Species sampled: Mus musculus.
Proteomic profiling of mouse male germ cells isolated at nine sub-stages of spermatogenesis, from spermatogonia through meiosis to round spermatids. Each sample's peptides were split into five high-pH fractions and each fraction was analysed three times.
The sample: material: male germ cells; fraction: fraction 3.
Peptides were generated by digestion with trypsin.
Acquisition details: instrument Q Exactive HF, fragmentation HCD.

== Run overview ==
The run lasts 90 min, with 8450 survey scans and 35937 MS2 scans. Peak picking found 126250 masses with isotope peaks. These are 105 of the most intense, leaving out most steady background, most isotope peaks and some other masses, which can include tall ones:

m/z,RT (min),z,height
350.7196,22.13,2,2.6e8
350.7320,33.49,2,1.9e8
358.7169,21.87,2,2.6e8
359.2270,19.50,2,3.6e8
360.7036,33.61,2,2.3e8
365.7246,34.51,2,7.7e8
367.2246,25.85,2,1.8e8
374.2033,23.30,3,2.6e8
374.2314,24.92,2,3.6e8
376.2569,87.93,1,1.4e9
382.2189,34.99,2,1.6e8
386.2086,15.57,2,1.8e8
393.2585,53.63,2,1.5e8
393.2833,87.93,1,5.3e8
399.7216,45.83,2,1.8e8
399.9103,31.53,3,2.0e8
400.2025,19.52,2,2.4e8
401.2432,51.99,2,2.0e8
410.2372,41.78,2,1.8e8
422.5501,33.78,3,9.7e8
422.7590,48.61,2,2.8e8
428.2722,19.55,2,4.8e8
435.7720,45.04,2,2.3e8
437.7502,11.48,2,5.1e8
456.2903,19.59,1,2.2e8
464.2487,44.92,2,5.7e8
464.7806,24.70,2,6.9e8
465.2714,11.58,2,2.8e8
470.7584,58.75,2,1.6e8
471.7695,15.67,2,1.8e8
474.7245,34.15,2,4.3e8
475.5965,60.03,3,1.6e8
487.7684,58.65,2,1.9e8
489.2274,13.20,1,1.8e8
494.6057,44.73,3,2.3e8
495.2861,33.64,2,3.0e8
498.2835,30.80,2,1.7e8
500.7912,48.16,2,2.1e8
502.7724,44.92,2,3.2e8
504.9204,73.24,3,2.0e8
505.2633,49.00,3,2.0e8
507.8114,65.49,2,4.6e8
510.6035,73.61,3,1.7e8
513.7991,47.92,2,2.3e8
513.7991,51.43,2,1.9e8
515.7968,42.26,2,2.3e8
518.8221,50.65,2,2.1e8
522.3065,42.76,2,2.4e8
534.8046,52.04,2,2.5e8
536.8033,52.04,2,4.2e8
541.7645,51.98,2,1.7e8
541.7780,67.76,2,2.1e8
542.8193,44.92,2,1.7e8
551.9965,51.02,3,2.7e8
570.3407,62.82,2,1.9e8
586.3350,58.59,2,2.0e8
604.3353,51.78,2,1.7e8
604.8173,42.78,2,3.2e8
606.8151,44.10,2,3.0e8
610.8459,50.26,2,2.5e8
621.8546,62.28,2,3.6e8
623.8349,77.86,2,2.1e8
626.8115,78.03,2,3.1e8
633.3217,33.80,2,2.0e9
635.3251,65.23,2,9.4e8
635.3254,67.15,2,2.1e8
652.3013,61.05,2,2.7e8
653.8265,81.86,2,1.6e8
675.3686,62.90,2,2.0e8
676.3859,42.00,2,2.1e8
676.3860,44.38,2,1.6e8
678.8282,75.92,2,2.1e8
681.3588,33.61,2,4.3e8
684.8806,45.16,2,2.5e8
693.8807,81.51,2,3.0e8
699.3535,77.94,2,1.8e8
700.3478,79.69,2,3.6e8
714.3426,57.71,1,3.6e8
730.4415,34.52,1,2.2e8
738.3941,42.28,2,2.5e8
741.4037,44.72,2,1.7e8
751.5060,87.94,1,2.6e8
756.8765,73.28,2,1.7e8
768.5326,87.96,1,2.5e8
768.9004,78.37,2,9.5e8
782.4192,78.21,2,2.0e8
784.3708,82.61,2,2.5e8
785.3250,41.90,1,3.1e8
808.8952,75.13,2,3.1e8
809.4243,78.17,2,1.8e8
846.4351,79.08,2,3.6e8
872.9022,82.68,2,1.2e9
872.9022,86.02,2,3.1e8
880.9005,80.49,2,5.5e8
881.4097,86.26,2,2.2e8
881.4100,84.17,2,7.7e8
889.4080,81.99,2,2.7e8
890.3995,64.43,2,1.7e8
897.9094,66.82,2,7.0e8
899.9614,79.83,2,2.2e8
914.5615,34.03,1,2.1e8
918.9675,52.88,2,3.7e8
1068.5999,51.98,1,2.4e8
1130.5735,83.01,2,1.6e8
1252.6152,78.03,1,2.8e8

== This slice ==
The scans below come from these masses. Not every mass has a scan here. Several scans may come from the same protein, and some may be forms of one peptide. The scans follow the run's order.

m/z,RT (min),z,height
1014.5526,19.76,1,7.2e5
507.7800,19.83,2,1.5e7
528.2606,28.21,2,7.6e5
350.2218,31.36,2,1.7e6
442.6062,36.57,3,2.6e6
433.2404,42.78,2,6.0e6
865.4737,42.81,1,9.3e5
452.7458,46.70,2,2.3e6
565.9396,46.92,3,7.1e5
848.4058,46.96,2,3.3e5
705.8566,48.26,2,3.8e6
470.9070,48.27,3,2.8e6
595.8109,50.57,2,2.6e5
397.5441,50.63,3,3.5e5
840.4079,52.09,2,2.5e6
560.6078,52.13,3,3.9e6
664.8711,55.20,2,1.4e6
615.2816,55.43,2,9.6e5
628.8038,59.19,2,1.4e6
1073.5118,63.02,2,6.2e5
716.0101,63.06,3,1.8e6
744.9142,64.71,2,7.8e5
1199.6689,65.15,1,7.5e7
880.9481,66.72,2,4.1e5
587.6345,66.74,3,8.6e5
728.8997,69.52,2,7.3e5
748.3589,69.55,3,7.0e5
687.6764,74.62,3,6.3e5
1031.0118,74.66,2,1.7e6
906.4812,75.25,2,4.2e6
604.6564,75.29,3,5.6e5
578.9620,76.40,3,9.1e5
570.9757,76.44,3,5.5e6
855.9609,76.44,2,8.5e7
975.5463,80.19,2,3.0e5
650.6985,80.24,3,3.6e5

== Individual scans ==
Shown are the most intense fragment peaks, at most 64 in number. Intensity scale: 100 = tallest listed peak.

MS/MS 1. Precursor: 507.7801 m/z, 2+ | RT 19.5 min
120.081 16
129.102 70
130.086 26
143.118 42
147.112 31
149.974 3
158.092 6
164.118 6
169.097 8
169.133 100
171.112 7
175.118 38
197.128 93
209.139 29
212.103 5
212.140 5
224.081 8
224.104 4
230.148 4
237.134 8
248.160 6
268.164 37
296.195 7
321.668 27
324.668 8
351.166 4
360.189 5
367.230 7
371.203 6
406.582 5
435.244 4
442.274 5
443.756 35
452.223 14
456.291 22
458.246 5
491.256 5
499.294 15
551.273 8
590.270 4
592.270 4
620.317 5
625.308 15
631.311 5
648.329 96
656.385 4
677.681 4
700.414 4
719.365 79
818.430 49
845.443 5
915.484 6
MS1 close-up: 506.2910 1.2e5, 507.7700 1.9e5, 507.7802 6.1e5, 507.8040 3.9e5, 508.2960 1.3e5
Interpreted peaks: 169.133 [a2+], 648.329 [y6+], 197.128 [b2+], 719.365 [y7+], 818.430 [y8+], 143.118 [internal-VA-CO], 175.118 [y1+], 268.164 [internal-PVA], 324.668 [y6++], 551.273 [y5+], 169.097 [internal-AP], 367.230 [b4+], 171.112 [internal-VA], 296.195 [b3+], 158.092 [y1-NH3+], 915.484 [y9+], 360.189 [y7++], 458.246 [y9++], 631.311 [y6-NH3+]
Best candidate: VPVAPSSTTR, firm
Source protein: EZH inhibitory protein (Ezhip, B1B0V2)

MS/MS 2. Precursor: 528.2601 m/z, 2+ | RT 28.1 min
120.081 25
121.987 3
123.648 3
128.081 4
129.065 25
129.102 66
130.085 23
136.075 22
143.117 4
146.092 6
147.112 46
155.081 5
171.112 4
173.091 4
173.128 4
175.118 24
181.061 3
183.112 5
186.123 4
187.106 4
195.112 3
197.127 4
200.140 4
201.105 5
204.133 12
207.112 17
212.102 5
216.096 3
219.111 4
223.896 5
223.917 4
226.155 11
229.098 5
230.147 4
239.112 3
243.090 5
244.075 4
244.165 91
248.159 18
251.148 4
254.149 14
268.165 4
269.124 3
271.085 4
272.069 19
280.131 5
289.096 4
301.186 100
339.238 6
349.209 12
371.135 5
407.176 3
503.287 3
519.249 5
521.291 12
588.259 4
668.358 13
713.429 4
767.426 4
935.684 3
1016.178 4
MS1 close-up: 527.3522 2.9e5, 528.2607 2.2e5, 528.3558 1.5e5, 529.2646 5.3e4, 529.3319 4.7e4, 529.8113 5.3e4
Interpreted peaks: 129.102 [y1-H2O+], 147.112 [y1+], 120.081 [F immonium], 130.085 [y1-NH3+], 272.069 [b2-NH3+], 248.159 [y2+], 668.358 [y6+], 521.291 [y5+], 349.209 [y3+], 371.135 [b3-NH3+], 230.147 [y2-H2O+], 271.085 [b2-H2O+], 588.259 [b5-H2O+], 767.426 [y7+], 289.096 [b2+], 407.176 [internal-C(+57.02)VF]
Best candidate: QC(+57.02)VFATTTK, firm
Source protein: Metal-response element-binding transcription factor 2 (Mtf2, Q02395)

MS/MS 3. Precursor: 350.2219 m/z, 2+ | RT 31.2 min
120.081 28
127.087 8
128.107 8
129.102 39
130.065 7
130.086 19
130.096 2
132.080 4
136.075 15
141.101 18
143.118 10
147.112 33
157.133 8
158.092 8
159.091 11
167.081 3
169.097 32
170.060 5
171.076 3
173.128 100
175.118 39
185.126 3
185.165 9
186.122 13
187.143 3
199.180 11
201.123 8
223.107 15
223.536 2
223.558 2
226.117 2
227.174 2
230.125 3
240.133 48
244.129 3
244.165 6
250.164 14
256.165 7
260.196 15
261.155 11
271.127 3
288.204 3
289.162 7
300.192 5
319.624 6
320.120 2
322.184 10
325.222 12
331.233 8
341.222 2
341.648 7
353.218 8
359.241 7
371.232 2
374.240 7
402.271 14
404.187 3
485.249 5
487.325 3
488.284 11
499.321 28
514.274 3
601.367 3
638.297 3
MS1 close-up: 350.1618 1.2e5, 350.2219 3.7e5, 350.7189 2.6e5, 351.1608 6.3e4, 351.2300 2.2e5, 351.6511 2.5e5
Interpreted peaks: 173.128 [a2+], 240.133 [internal-PAA], 129.102 [y1-H2O+], 147.112 [y1+], 499.321 [y5+], 130.086 [y1-NH3+], 260.196 [y2+], 250.164 [y5++], 402.271 [y4+], 201.123 [b2+], 353.218 [internal-LPAA], 331.233 [y3+], 256.165 [internal-AAL], 341.222 [prec-H2O++]
Best candidate: SLPAALK, good
Source protein: Fibronectin type-III domain-containing protein 3A (Fndc3a, Q8BX90)

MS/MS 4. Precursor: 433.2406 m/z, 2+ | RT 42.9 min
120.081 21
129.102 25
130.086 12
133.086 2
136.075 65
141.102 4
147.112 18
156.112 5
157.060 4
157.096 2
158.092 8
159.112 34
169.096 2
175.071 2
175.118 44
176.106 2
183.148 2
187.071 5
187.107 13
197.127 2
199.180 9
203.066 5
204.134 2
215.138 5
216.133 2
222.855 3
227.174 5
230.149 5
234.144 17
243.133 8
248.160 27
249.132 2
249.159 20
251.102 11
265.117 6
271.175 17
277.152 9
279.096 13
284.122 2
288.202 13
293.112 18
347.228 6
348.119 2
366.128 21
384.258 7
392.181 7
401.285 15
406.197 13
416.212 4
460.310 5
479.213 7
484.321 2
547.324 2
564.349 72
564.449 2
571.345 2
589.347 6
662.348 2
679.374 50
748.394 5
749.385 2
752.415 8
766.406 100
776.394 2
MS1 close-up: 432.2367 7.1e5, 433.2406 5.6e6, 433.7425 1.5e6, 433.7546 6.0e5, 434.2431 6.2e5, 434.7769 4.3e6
Interpreted peaks: 766.406 [y6+], 564.349 [y4+], 136.075 [Y immonium], 679.374 [y5+], 175.118 [y1+], 159.112 [a2+], 366.128 [internal-SDY], 249.159 [internal-YL-CO], 271.175 [y2-NH3+], 401.285 [y3+], 187.107 [b2+], 288.202 [y2+], 279.096 [internal-DY], 251.102 [internal-DY-CO], 277.152 [internal-YL], 199.180 [internal-LL-CO], 158.092 [y1-NH3+], 479.213 [internal-SDYL], 392.181 [internal-DYL], 384.258 [y3-NH3+], 748.394 [y6-H2O+], 227.174 [internal-LL], 203.066 [internal-SD], 284.122 [b3-H2O+], 169.096 [b2-H2O+], 662.348 [y5-NH3+], 547.324 [y4-NH3+], 175.071 [internal-SD-CO], 749.385 [y6-NH3+], 348.119 [internal-SDY-H2O]
Best candidate: VSDYLLR, firm
Source protein: Paraneoplastic antigen-like protein 5 (Pnma5, Q5DTT8)
Probably mixed in: LEYIVTK/2 at m/z 433.25, with 147.112 [y1+], 243.133 [b2+], 248.160 [y2+], 347.228 [y3+], 406.197 [b3+], 460.310 [y4+], 752.415 [y6+]

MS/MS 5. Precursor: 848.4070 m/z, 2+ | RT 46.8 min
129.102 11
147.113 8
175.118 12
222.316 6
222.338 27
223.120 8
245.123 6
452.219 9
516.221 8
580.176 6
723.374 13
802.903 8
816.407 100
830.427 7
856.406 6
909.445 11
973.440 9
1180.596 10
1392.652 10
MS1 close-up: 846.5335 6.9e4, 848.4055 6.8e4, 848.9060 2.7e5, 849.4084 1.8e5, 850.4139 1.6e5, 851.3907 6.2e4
Interpreted peaks: 816.407 [prec-CH4SO++], 723.374 [y6+], 175.118 [y1+], 1180.596 [y10+], 1392.652 [y12+], 973.440 [b8+], 516.221 [b4+], 245.123 [y2-NH3+]
Best candidate: M(+15.99)RPDTLQDYIGQSR, good
Source protein: ATPase WRNIP1 (Wrnip1, Q91XU0)

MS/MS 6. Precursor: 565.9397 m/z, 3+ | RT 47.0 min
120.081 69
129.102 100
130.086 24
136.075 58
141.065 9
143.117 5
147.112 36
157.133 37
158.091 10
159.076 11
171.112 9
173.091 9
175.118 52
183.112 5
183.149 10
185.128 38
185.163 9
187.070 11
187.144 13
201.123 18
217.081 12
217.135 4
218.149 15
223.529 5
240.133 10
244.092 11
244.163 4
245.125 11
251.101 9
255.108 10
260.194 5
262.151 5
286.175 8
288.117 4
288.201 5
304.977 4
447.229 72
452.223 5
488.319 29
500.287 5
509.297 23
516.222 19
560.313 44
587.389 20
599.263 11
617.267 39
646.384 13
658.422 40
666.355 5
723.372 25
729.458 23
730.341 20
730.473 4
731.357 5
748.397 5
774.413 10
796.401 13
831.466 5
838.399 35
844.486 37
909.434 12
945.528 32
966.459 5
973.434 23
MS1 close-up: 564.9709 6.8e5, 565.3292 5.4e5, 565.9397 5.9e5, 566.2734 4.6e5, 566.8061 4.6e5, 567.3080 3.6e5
Same neutral mass as scan 5, at another charge and at about the same time. The peaks in common include that scan's b4+, b8+, y1+ and y6+.
Interpreted peaks: 447.229 [y4+], 136.075 [Y immonium], 175.118 [y1+], 560.313 [y5+], 617.267 [b5+], 838.399 [y7+], 723.372 [y6+], 973.434 [b8+], 730.341 [b6+], 516.222 [b4+], 909.434 [b8-CH4SO+], 599.263 [b5-H2O+], 245.125 [y2-NH3+], 158.091 [y1-NH3+], 666.355 [b6-CH4SO+], 966.459 [y8+], 262.151 [y2+], 452.223 [b4-CH4SO+]
Best candidate: M(+15.99)RPDTLQDYIGQSR, firm
Source protein: ATPase WRNIP1 (Wrnip1, Q91XU0)

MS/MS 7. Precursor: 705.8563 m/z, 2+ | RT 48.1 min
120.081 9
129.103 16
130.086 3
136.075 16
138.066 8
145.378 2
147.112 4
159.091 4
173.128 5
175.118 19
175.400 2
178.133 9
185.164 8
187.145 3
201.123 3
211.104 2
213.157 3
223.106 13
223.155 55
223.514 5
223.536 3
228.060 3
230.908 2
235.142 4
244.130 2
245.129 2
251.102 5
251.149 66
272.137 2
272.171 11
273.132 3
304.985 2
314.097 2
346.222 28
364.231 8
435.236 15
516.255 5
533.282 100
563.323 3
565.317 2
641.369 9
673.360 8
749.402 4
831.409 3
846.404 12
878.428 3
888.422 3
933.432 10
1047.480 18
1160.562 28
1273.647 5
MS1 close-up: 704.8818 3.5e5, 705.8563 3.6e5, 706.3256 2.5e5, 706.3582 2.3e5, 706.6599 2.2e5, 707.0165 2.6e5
Interpreted peaks: 533.282 [y4+], 251.149 [b2+], 223.155 [a2+], 1160.562 [y10+], 346.222 [b3-H2O+], 175.118 [y1+], 1047.480 [y9+], 846.404 [y7+], 933.432 [y8+], 120.081 [F immonium], 364.231 [b3+], 516.255 [y4-NH3+], 1273.647 [y11+], 878.428 [b8+], 245.129 [internal-PF], 272.137 [y2-NH3+]
Best candidate: HLLNSPTDPFNR, firm
Source protein: Ubiquitin conjugation factor E4 B (Ube4b, Q9ES00)

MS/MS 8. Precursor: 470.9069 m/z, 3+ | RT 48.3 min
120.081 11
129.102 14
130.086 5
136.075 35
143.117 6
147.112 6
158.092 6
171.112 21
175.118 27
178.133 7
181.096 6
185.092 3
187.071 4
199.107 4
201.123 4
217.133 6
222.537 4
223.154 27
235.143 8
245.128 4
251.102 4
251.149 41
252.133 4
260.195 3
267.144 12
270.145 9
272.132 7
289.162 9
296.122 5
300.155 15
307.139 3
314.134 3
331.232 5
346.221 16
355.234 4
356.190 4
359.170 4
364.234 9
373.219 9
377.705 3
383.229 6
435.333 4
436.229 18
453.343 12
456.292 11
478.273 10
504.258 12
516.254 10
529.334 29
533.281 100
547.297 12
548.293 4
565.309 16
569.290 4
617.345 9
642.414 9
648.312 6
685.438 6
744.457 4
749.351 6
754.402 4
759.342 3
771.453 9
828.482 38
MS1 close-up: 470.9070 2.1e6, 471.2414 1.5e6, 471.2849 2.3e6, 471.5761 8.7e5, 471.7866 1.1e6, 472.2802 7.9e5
The same neutral mass as scan 7, in a different charge state and at about the same time. Recurring here: scan 7's b2+, b3+, y1+ and y4+.
Interpreted peaks: 533.281 [y4+], 251.149 [b2+], 223.154 [a2+], 175.118 [y1+], 171.112 [internal-PT-CO], 436.229 [y3+], 565.309 [b5+], 346.221 [b3-H2O+], 267.144 [y4++], 547.297 [b5-H2O+], 120.081 [F immonium], 516.254 [y4-NH3+], 478.273 [b4+], 364.234 [b3+], 289.162 [y2+], 272.132 [y2-NH3+], 217.133 [internal-PF-CO], 749.351 [y6+], 648.312 [y5+], 181.096 [internal-PT-H2O], 158.092 [y1-NH3+], 296.122 [internal-PTD-H2O], 199.107 [internal-PT], 245.128 [internal-PF], 359.170 [internal-PFN], 185.092 [internal-SP], 314.134 [internal-PTD]
Best candidate: HLLNSPTDPFNR, firm
Source protein: Ubiquitin conjugation factor E4 B (Ube4b, Q9ES00)

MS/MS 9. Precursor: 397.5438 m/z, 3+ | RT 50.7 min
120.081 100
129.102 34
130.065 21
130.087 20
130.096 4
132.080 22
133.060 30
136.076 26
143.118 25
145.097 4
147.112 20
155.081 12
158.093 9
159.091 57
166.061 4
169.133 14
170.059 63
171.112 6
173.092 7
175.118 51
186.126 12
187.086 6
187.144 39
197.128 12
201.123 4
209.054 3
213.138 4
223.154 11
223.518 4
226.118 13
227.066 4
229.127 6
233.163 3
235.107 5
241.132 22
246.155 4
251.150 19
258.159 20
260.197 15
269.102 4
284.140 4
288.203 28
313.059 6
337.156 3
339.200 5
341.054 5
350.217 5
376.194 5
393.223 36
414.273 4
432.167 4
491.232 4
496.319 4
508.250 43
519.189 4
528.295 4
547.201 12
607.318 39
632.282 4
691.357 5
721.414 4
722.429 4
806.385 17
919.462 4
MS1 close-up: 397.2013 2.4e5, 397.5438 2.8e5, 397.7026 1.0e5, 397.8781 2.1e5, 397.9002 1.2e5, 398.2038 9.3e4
Interpreted peaks: 129.102 [y1-H2O+], 136.076 [Y immonium], 143.118 [a2+], 147.112 [y1+], 130.087 [y1-NH3+], 806.385 [y6+], 260.197 [y2+], 171.112 [b2+], 691.357 [y5+], 528.295 [y4+], 919.462 [y7+]
Best candidate: VATLDYMHLK, good
Source protein: Testis-specific serine kinase substrate (Tsks, O54887)

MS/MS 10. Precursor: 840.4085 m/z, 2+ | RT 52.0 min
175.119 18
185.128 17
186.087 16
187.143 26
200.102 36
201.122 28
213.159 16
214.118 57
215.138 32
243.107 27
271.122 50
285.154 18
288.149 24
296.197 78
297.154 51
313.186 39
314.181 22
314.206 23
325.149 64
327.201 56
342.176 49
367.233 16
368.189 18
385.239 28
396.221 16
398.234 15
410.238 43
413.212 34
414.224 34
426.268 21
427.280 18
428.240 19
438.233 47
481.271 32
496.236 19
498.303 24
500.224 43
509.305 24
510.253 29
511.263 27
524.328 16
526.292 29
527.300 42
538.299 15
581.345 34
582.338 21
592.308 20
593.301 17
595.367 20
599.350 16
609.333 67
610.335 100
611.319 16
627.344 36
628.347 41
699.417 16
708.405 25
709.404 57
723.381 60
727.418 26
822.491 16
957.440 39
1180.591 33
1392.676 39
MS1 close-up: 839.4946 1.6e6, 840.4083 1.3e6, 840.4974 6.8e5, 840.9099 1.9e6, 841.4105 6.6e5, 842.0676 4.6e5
Against scan 6, the neutral mass is about 15.99 Da lighter. The peaks in common include that scan's y1+ and y6+. Moved by the same mass: that scan's b4+ to 500.224, b8+ to 957.440.
Interpreted peaks: 723.381 [y6+], 271.122 [b2-NH3+], 500.224 [b4+], 957.440 [b8+], 1392.676 [y12+], 1180.591 [y10+], 288.149 [b2+], 175.119 [y1+]
Best candidate: MRPDTLQDYIGQSR, good
Source protein: ATPase WRNIP1 (Wrnip1, Q91XU0)

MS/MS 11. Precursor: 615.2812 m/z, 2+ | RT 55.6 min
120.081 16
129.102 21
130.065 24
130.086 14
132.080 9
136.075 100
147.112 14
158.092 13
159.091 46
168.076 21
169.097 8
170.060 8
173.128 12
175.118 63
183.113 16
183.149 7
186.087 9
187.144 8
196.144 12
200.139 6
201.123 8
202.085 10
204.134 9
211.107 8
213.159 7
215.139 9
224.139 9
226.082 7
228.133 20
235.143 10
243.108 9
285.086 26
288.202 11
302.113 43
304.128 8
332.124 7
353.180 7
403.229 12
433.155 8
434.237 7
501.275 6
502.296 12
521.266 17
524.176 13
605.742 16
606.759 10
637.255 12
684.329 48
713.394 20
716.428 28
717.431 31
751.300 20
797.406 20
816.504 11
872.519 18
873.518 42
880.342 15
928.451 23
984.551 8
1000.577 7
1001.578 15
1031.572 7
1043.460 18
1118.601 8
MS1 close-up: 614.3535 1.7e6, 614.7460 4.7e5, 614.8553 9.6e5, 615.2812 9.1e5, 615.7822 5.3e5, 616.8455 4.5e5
Interpreted peaks: 136.075 [Y immonium], 175.118 [y1+], 684.329 [y6+], 159.091 [W immonium], 302.113 [b2+], 928.451 [y8+], 797.406 [y7+], 521.266 [y5+], 158.092 [y1-NH3+], 433.155 [b3+], 434.237 [y4+]
Best candidate: WDMIYSGTTR, firm
Source protein: Fibronectin type-III domain-containing protein 3A (Fndc3a, Q8BX90)

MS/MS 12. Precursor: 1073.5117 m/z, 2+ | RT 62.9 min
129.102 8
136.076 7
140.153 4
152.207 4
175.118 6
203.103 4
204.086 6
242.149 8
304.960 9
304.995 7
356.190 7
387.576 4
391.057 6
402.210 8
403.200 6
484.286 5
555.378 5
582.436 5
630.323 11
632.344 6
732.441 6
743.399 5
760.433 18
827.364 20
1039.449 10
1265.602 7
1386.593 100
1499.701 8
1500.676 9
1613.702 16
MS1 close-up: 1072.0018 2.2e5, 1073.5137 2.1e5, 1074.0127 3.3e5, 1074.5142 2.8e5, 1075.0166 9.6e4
Interpreted peaks: 1386.593 [y11+], 827.364 [y6+], 760.433 [b6+], 1613.702 [y13+], 630.323 [b5-NH3+], 1039.449 [y8+], 242.149 [internal-QL], 402.210 [b3-H2O+], 1499.701 [y12+], 136.076 [Y immonium], 356.190 [internal-QLN], 732.441 [a6+], 175.118 [y1+], 403.200 [b3-NH3+], 743.399 [b6-NH3+]
Best candidate: KYQLNLPSYPDTEC(+57.02)VYR, good
Source protein: NAD(P)H-hydrate epimerase (Naxe, Q8K4Z3)

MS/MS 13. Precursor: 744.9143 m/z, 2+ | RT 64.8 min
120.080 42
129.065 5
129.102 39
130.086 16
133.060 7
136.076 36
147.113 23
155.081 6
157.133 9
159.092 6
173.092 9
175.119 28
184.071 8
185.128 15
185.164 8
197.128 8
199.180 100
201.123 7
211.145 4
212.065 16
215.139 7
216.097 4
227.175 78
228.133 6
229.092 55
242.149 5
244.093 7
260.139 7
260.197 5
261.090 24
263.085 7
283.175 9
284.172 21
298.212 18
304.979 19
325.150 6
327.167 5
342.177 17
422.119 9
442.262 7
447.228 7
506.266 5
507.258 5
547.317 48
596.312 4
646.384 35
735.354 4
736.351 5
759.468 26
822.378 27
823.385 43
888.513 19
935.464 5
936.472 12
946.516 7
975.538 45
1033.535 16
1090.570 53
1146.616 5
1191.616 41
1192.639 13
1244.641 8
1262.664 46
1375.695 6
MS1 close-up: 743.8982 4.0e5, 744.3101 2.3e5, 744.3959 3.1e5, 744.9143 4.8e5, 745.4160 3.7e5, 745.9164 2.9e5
Interpreted peaks: 199.180 [a2+], 227.175 [b2+], 1090.570 [y10+], 547.317 [y5+], 1262.664 [y12+], 975.538 [y9+], 1191.616 [y11+], 646.384 [y6+], 175.119 [y1+], 759.468 [y7+], 888.513 [y8+], 298.212 [b3+], 185.128 [internal-LA], 157.133 [internal-LA-CO], 173.092 [internal-AT], 1244.641 [y12-H2O+], 197.128 [internal-TL-H2O], 215.139 [internal-TL], 155.081 [internal-AT-H2O], 596.312 [y11++]
Best candidate: ILATN(+0.98)SELVGTLTR, firm
Source protein: TATA-box binding protein associated factor 4 (Taf4, E9QAP7)

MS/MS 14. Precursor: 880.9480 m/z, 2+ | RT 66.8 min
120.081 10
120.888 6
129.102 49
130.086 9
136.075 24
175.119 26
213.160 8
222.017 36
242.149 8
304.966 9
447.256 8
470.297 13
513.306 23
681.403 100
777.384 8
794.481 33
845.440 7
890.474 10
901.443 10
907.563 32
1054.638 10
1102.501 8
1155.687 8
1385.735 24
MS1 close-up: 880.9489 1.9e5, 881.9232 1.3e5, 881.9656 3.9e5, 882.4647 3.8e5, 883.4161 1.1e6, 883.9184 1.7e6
Interpreted peaks: 681.403 [y6+], 794.481 [y7+], 907.563 [y8+], 175.119 [y1+], 1385.735 [y12+], 513.306 [y4+], 120.081 [F immonium], 1054.638 [y9+], 1155.687 [y10+], 242.149 [internal-LQ]
Best candidate: SC(+57.02)KDDTFLLPAPLQR, firm
Source protein: TATA-box binding protein associated factor 4 (Taf4, E9QAP7)

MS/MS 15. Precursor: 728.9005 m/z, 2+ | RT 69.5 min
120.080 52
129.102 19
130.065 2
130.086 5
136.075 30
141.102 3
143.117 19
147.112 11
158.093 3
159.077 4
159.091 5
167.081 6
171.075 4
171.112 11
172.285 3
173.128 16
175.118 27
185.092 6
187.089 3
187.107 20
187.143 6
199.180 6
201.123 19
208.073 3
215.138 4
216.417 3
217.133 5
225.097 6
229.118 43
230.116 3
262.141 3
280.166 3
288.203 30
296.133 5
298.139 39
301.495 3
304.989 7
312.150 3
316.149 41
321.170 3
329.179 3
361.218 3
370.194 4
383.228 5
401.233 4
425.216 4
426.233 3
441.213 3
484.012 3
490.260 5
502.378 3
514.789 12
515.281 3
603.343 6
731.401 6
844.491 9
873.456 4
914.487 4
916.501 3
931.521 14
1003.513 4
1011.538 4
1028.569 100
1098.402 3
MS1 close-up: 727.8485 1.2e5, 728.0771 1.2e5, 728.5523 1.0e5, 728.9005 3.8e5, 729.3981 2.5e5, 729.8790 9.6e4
Interpreted peaks: 1028.569 [y9+], 229.118 [b2+], 316.149 [b3+], 298.139 [b3-H2O+], 175.118 [y1+], 187.107 [internal-VS], 201.123 [a2+], 931.521 [y8+], 514.789 [y9++], 844.491 [y7+], 185.092 [internal-PS], 603.343 [y5+], 731.401 [y6+], 167.081 [internal-PS-H2O], 490.260 [y4+], 1011.538 [y9-NH3+], 914.487 [y8-NH3+], 158.093 [y1-NH3+], 329.179 [internal-SLQ], 361.218 [y3+], 426.233 [internal-PSLQ]
Best candidate: LDSLPSLQIEVSR, firm
Source protein: Nuclear cap-binding protein subunit 3 (Ncbp3, Q8BZR9)

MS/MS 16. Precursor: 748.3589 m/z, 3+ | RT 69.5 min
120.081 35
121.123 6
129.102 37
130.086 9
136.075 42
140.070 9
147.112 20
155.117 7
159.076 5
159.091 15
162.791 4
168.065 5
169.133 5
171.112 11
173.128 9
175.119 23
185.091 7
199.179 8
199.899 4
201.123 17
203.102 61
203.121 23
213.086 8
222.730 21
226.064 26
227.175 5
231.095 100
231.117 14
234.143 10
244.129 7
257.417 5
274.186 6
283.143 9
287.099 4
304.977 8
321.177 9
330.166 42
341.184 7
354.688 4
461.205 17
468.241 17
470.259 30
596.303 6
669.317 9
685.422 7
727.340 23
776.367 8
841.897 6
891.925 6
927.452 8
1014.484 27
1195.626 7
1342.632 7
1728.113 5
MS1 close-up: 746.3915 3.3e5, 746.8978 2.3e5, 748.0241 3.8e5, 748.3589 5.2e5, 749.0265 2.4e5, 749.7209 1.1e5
Interpreted peaks: 231.095 [b2+], 203.102 [a2+], 330.166 [b3+], 129.102 [y1-H2O+], 120.081 [F immonium], 1014.484 [y9+], 203.121 [internal-VM-CO], 727.340 [y6+], 147.112 [y1+], 461.205 [b4+], 468.241 [y4+], 201.123 [internal-SL], 231.117 [internal-VM], 234.143 [y2+], 130.086 [y1-NH3+], 669.317 [internal-PDKDNV], 321.177 [y3+], 173.128 [internal-SL-CO], 213.086 [b2-H2O+], 927.452 [y8+], 244.129 [internal-DK], 1342.632 [y12+], 596.303 [y5+], 841.897 [y15++]
Best candidate: TEVMVPDKDNVSSLMQFSSK via the M+1 peak, firm
Source protein: Protein-associating with the carboxyl-terminal domain of ezrin (Scyl3, Q9DBQ7)

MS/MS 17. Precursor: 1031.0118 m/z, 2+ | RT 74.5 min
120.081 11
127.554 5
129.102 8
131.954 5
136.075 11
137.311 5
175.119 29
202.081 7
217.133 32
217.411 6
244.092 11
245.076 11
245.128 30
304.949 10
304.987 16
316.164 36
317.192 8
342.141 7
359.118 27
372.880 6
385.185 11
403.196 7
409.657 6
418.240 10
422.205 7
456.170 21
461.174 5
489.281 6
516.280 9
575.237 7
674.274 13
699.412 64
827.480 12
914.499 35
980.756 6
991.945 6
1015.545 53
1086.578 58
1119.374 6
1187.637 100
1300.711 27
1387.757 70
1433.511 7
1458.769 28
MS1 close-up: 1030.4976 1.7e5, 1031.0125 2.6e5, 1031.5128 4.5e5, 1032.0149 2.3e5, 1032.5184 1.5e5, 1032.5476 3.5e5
Interpreted peaks: 1187.637 [y12+], 1387.757 [y14+], 699.412 [y7+], 1086.578 [y11+], 1015.545 [y10+], 316.164 [internal-PFA], 914.499 [y9+], 217.133 [internal-PF-CO], 245.128 [internal-PF], 175.119 [y1+], 1458.769 [y15+], 1300.711 [y13+], 359.118 [b3+], 456.170 [b4+], 674.274 [b6+], 827.480 [y8+], 120.081 [F immonium], 244.092 [internal-EN], 245.076 [b2+], 418.240 [y4+], 516.280 [internal-PFASL], 317.192 [y3+], 403.196 [internal-PFAS], 489.281 [y5+]
Best candidate: DENPFASLTATSQPIATAAR, firm
Source protein: Ubiquitin conjugation factor E4 B (Ube4b, Q9ES00)

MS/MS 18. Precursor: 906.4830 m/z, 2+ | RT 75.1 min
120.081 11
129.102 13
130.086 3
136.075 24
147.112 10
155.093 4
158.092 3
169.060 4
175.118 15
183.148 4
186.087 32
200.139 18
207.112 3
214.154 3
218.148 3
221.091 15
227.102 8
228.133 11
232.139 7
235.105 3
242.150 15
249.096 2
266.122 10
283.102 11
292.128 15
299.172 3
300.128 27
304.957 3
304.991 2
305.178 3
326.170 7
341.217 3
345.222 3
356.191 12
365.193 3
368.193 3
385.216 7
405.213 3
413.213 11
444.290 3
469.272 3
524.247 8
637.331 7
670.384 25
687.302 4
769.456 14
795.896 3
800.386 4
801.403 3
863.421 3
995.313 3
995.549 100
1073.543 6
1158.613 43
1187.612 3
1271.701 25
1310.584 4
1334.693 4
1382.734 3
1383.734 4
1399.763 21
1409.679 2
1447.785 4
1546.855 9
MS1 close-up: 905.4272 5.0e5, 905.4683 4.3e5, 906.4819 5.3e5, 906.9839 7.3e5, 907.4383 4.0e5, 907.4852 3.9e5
Interpreted peaks: 995.549 [y9+], 1158.613 [y10+], 186.087 [b2+], 300.128 [b3+], 1271.701 [y11+], 670.384 [y6+], 136.075 [Y immonium], 1399.763 [y12+], 200.139 [internal-NI-CO], 175.118 [y1+], 242.150 [internal-IQ], 769.456 [y7+], 356.191 [internal-QNI], 283.102 [b3-NH3+], 228.133 [internal-NI], 413.213 [b4+], 227.102 [internal-PE], 524.247 [b5-NH3+], 326.170 [internal-PEV], 232.139 [y2+], 385.216 [a4+], 637.331 [b6-NH3+], 169.060 [b2-NH3+], 800.386 [b7-NH3+], 1383.734 [y12-NH3+ isotope], 345.222 [y3+], 444.290 [y4+], 469.272 [internal-NIQL], 214.154 [internal-IQ-CO], 1382.734 [y12-NH3+], 158.092 [a2+], 405.213 [internal-QLY]
Best candidate: GQNIQLYPEVPEVLGR, firm
Source protein: Magnesium-dependent phosphatase 1 (Mdp1, Q9D967)

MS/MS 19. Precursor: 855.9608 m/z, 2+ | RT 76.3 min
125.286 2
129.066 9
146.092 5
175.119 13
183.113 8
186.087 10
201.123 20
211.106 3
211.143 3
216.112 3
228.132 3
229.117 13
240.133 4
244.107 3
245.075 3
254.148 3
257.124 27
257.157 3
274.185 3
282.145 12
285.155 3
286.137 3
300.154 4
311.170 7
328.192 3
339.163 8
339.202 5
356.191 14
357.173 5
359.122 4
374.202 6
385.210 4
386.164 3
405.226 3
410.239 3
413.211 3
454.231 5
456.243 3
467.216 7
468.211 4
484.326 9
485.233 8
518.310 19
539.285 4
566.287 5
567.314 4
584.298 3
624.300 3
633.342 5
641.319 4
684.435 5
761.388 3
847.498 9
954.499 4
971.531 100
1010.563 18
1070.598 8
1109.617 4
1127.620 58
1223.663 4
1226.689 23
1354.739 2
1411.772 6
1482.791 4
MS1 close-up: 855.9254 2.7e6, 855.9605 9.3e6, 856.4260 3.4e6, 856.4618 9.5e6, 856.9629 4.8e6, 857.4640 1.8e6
Interpreted peaks: 971.531 [y8+], 1127.620 [y10+], 257.124 [internal-AGQ], 1226.689 [y11+], 201.123 [a2+], 518.310 [y4+], 356.191 [internal-VAGQ], 229.117 [b2+], 175.119 [y1+], 282.145 [b3-H2O+], 186.087 [internal-GQ], 129.066 [internal-AG], 1070.598 [y9+], 485.233 [b5+], 339.163 [b4-H2O+], 467.216 [b5-H2O+], 1411.772 [y13+], 357.173 [b4+], 339.202 [internal-PLQ], 566.287 [b6-H2O+], 633.342 [y5+], 567.314 [internal-PLQDL], 300.154 [b3+], 641.319 [b7+], 1109.617 [y10-H2O+], 468.211 [b5-NH3+], 1482.791 [y14+], 954.499 [y8-NH3+], 285.155 [internal-GQV], 211.106 [b2-H2O+], 405.226 [y3+], 211.143 [internal-PL], 228.132 [internal-QV], 761.388 [y6+], 274.185 [y2+], 624.300 [b7-NH3+], 584.298 [b6+], 254.148 [internal-GVP], 257.157 [y2-NH3+], 1354.739 [y12+]
Best candidate: EVAGQVGVPLQDLMVR, firm
Source protein: Aspartyl aminopeptidase (Dnpep, Q9Z2W0)

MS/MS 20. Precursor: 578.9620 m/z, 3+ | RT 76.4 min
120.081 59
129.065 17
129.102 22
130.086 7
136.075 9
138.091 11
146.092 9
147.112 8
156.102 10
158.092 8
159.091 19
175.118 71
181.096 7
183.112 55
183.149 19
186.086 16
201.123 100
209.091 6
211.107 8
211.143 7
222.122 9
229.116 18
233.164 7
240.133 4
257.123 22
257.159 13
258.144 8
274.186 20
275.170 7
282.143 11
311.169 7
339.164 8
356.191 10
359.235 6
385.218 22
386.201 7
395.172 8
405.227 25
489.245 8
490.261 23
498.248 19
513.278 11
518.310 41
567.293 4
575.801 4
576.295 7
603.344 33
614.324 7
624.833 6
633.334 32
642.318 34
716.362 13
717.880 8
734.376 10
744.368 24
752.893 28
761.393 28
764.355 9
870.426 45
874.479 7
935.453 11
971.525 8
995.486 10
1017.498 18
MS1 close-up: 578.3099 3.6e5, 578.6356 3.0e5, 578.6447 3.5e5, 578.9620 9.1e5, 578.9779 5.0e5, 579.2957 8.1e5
Interpreted peaks: no ion series assigned
Best candidate: unidentified

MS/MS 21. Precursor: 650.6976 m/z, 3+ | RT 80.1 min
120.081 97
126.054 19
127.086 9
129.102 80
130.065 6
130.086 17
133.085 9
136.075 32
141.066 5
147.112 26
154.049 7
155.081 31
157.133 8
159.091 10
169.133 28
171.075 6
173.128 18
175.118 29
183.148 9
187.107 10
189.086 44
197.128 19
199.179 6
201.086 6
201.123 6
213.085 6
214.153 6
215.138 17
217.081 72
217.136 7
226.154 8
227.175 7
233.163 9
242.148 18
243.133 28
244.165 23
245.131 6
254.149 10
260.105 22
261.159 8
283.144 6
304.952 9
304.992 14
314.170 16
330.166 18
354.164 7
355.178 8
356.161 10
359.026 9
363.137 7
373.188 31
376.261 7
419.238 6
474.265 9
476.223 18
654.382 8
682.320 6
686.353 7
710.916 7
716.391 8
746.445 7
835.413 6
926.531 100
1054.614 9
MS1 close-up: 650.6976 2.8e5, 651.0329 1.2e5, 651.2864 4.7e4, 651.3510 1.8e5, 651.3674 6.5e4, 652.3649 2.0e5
Interpreted peaks: 926.531 [y8+], 217.081 [b2+], 189.086 [a2+], 175.118 [y1+], 330.166 [b3+], 242.148 [internal-ALG], 314.170 [internal-LEA], 254.149 [internal-GPV], 1054.614 [y9+], 474.265 [y4+], 654.382 [y12++], 716.391 [y6+], 746.445 [y14++], 710.916 [y13++]
Best candidate: SELEALGPVKPILEELGR, firm
Source protein: Testis-specific serine kinase substrate (Tsks, O54887)

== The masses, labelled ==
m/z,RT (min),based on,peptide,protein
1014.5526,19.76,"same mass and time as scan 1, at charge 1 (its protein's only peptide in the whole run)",VPVAPSSTTR,Ezhip (rests on one peptide)
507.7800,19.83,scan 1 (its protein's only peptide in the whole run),VPVAPSSTTR,Ezhip (rests on one peptide)
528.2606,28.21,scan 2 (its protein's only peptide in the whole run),QC(+57.02)VFATTTK,Mtf2 (rests on one peptide)
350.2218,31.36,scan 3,SLPAALK,Fndc3a
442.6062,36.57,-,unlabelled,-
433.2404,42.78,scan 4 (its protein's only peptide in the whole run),VSDYLLR,Pnma5 (rests on one peptide)
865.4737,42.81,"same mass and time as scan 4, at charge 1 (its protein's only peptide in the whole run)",VSDYLLR,Pnma5 (rests on one peptide)
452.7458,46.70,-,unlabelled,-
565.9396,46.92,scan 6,M(+15.99)RPDTLQDYIGQSR,Wrnip1
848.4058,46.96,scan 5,M(+15.99)RPDTLQDYIGQSR,Wrnip1
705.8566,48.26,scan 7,HLLNSPTDPFNR,Ube4b
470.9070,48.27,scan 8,HLLNSPTDPFNR,Ube4b
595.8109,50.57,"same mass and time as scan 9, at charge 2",VATLDYMHLK,Tsks
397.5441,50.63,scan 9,VATLDYMHLK,Tsks
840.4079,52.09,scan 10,MRPDTLQDYIGQSR,Wrnip1
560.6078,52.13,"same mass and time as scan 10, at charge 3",MRPDTLQDYIGQSR,Wrnip1
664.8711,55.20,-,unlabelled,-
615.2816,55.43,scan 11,WDMIYSGTTR,Fndc3a
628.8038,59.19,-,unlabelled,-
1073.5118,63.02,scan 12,KYQLNLPSYPDTEC(+57.02)VYR,Naxe
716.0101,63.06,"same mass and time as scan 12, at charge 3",KYQLNLPSYPDTEC(+57.02)VYR,Naxe
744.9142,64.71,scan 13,ILATN(+0.98)SELVGTLTR,Taf4
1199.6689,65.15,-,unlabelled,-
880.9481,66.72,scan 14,SC(+57.02)KDDTFLLPAPLQR,Taf4
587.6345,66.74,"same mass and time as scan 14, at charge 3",SC(+57.02)KDDTFLLPAPLQR,Taf4
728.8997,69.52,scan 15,LDSLPSLQIEVSR,Ncbp3
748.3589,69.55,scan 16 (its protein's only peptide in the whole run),TEVMVPDKDNVSSLMQFSSK via the M+1 peak,Scyl3 (rests on one peptide)
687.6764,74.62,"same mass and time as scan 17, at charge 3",DENPFASLTATSQPIATAAR,Ube4b
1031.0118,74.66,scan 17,DENPFASLTATSQPIATAAR,Ube4b
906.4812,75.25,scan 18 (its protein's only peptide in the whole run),GQNIQLYPEVPEVLGR,Mdp1 (rests on one peptide)
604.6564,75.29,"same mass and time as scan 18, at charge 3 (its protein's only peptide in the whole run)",GQNIQLYPEVPEVLGR,Mdp1 (rests on one peptide)
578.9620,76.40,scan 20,unlabelled,-
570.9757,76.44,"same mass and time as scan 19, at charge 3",EVAGQVGVPLQDLMVR,Dnpep
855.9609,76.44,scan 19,EVAGQVGVPLQDLMVR,Dnpep
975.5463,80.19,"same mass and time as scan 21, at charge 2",SELEALGPVKPILEELGR,Tsks
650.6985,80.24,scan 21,SELEALGPVKPILEELGR,Tsks

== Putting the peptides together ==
- Scans 3 and 11: 2 peptides of Fibronectin type-III domain-containing protein 3A (Fndc3a, Q8BX90). These scans cover residues 612-621 and 1045-1051 of its 1198 residues.
- Scans 7, 8 and 17: 2 peptides of Ubiquitin conjugation factor E4 B (Ube4b, Q9ES00). These scans cover residues 218-237 and 1132-1143 of its 1173 residues.
- Scans 9 and 21: 2 peptides of Testis-specific serine kinase substrate (Tsks, O54887). These scans cover residues 402-419 and 537-546 of its 585 residues.
- Scans 13 and 14: 2 peptides of TATA-box binding protein associated factor 4 (Taf4, E9QAP7). These scans cover residues 809-837 of its 1042 residues.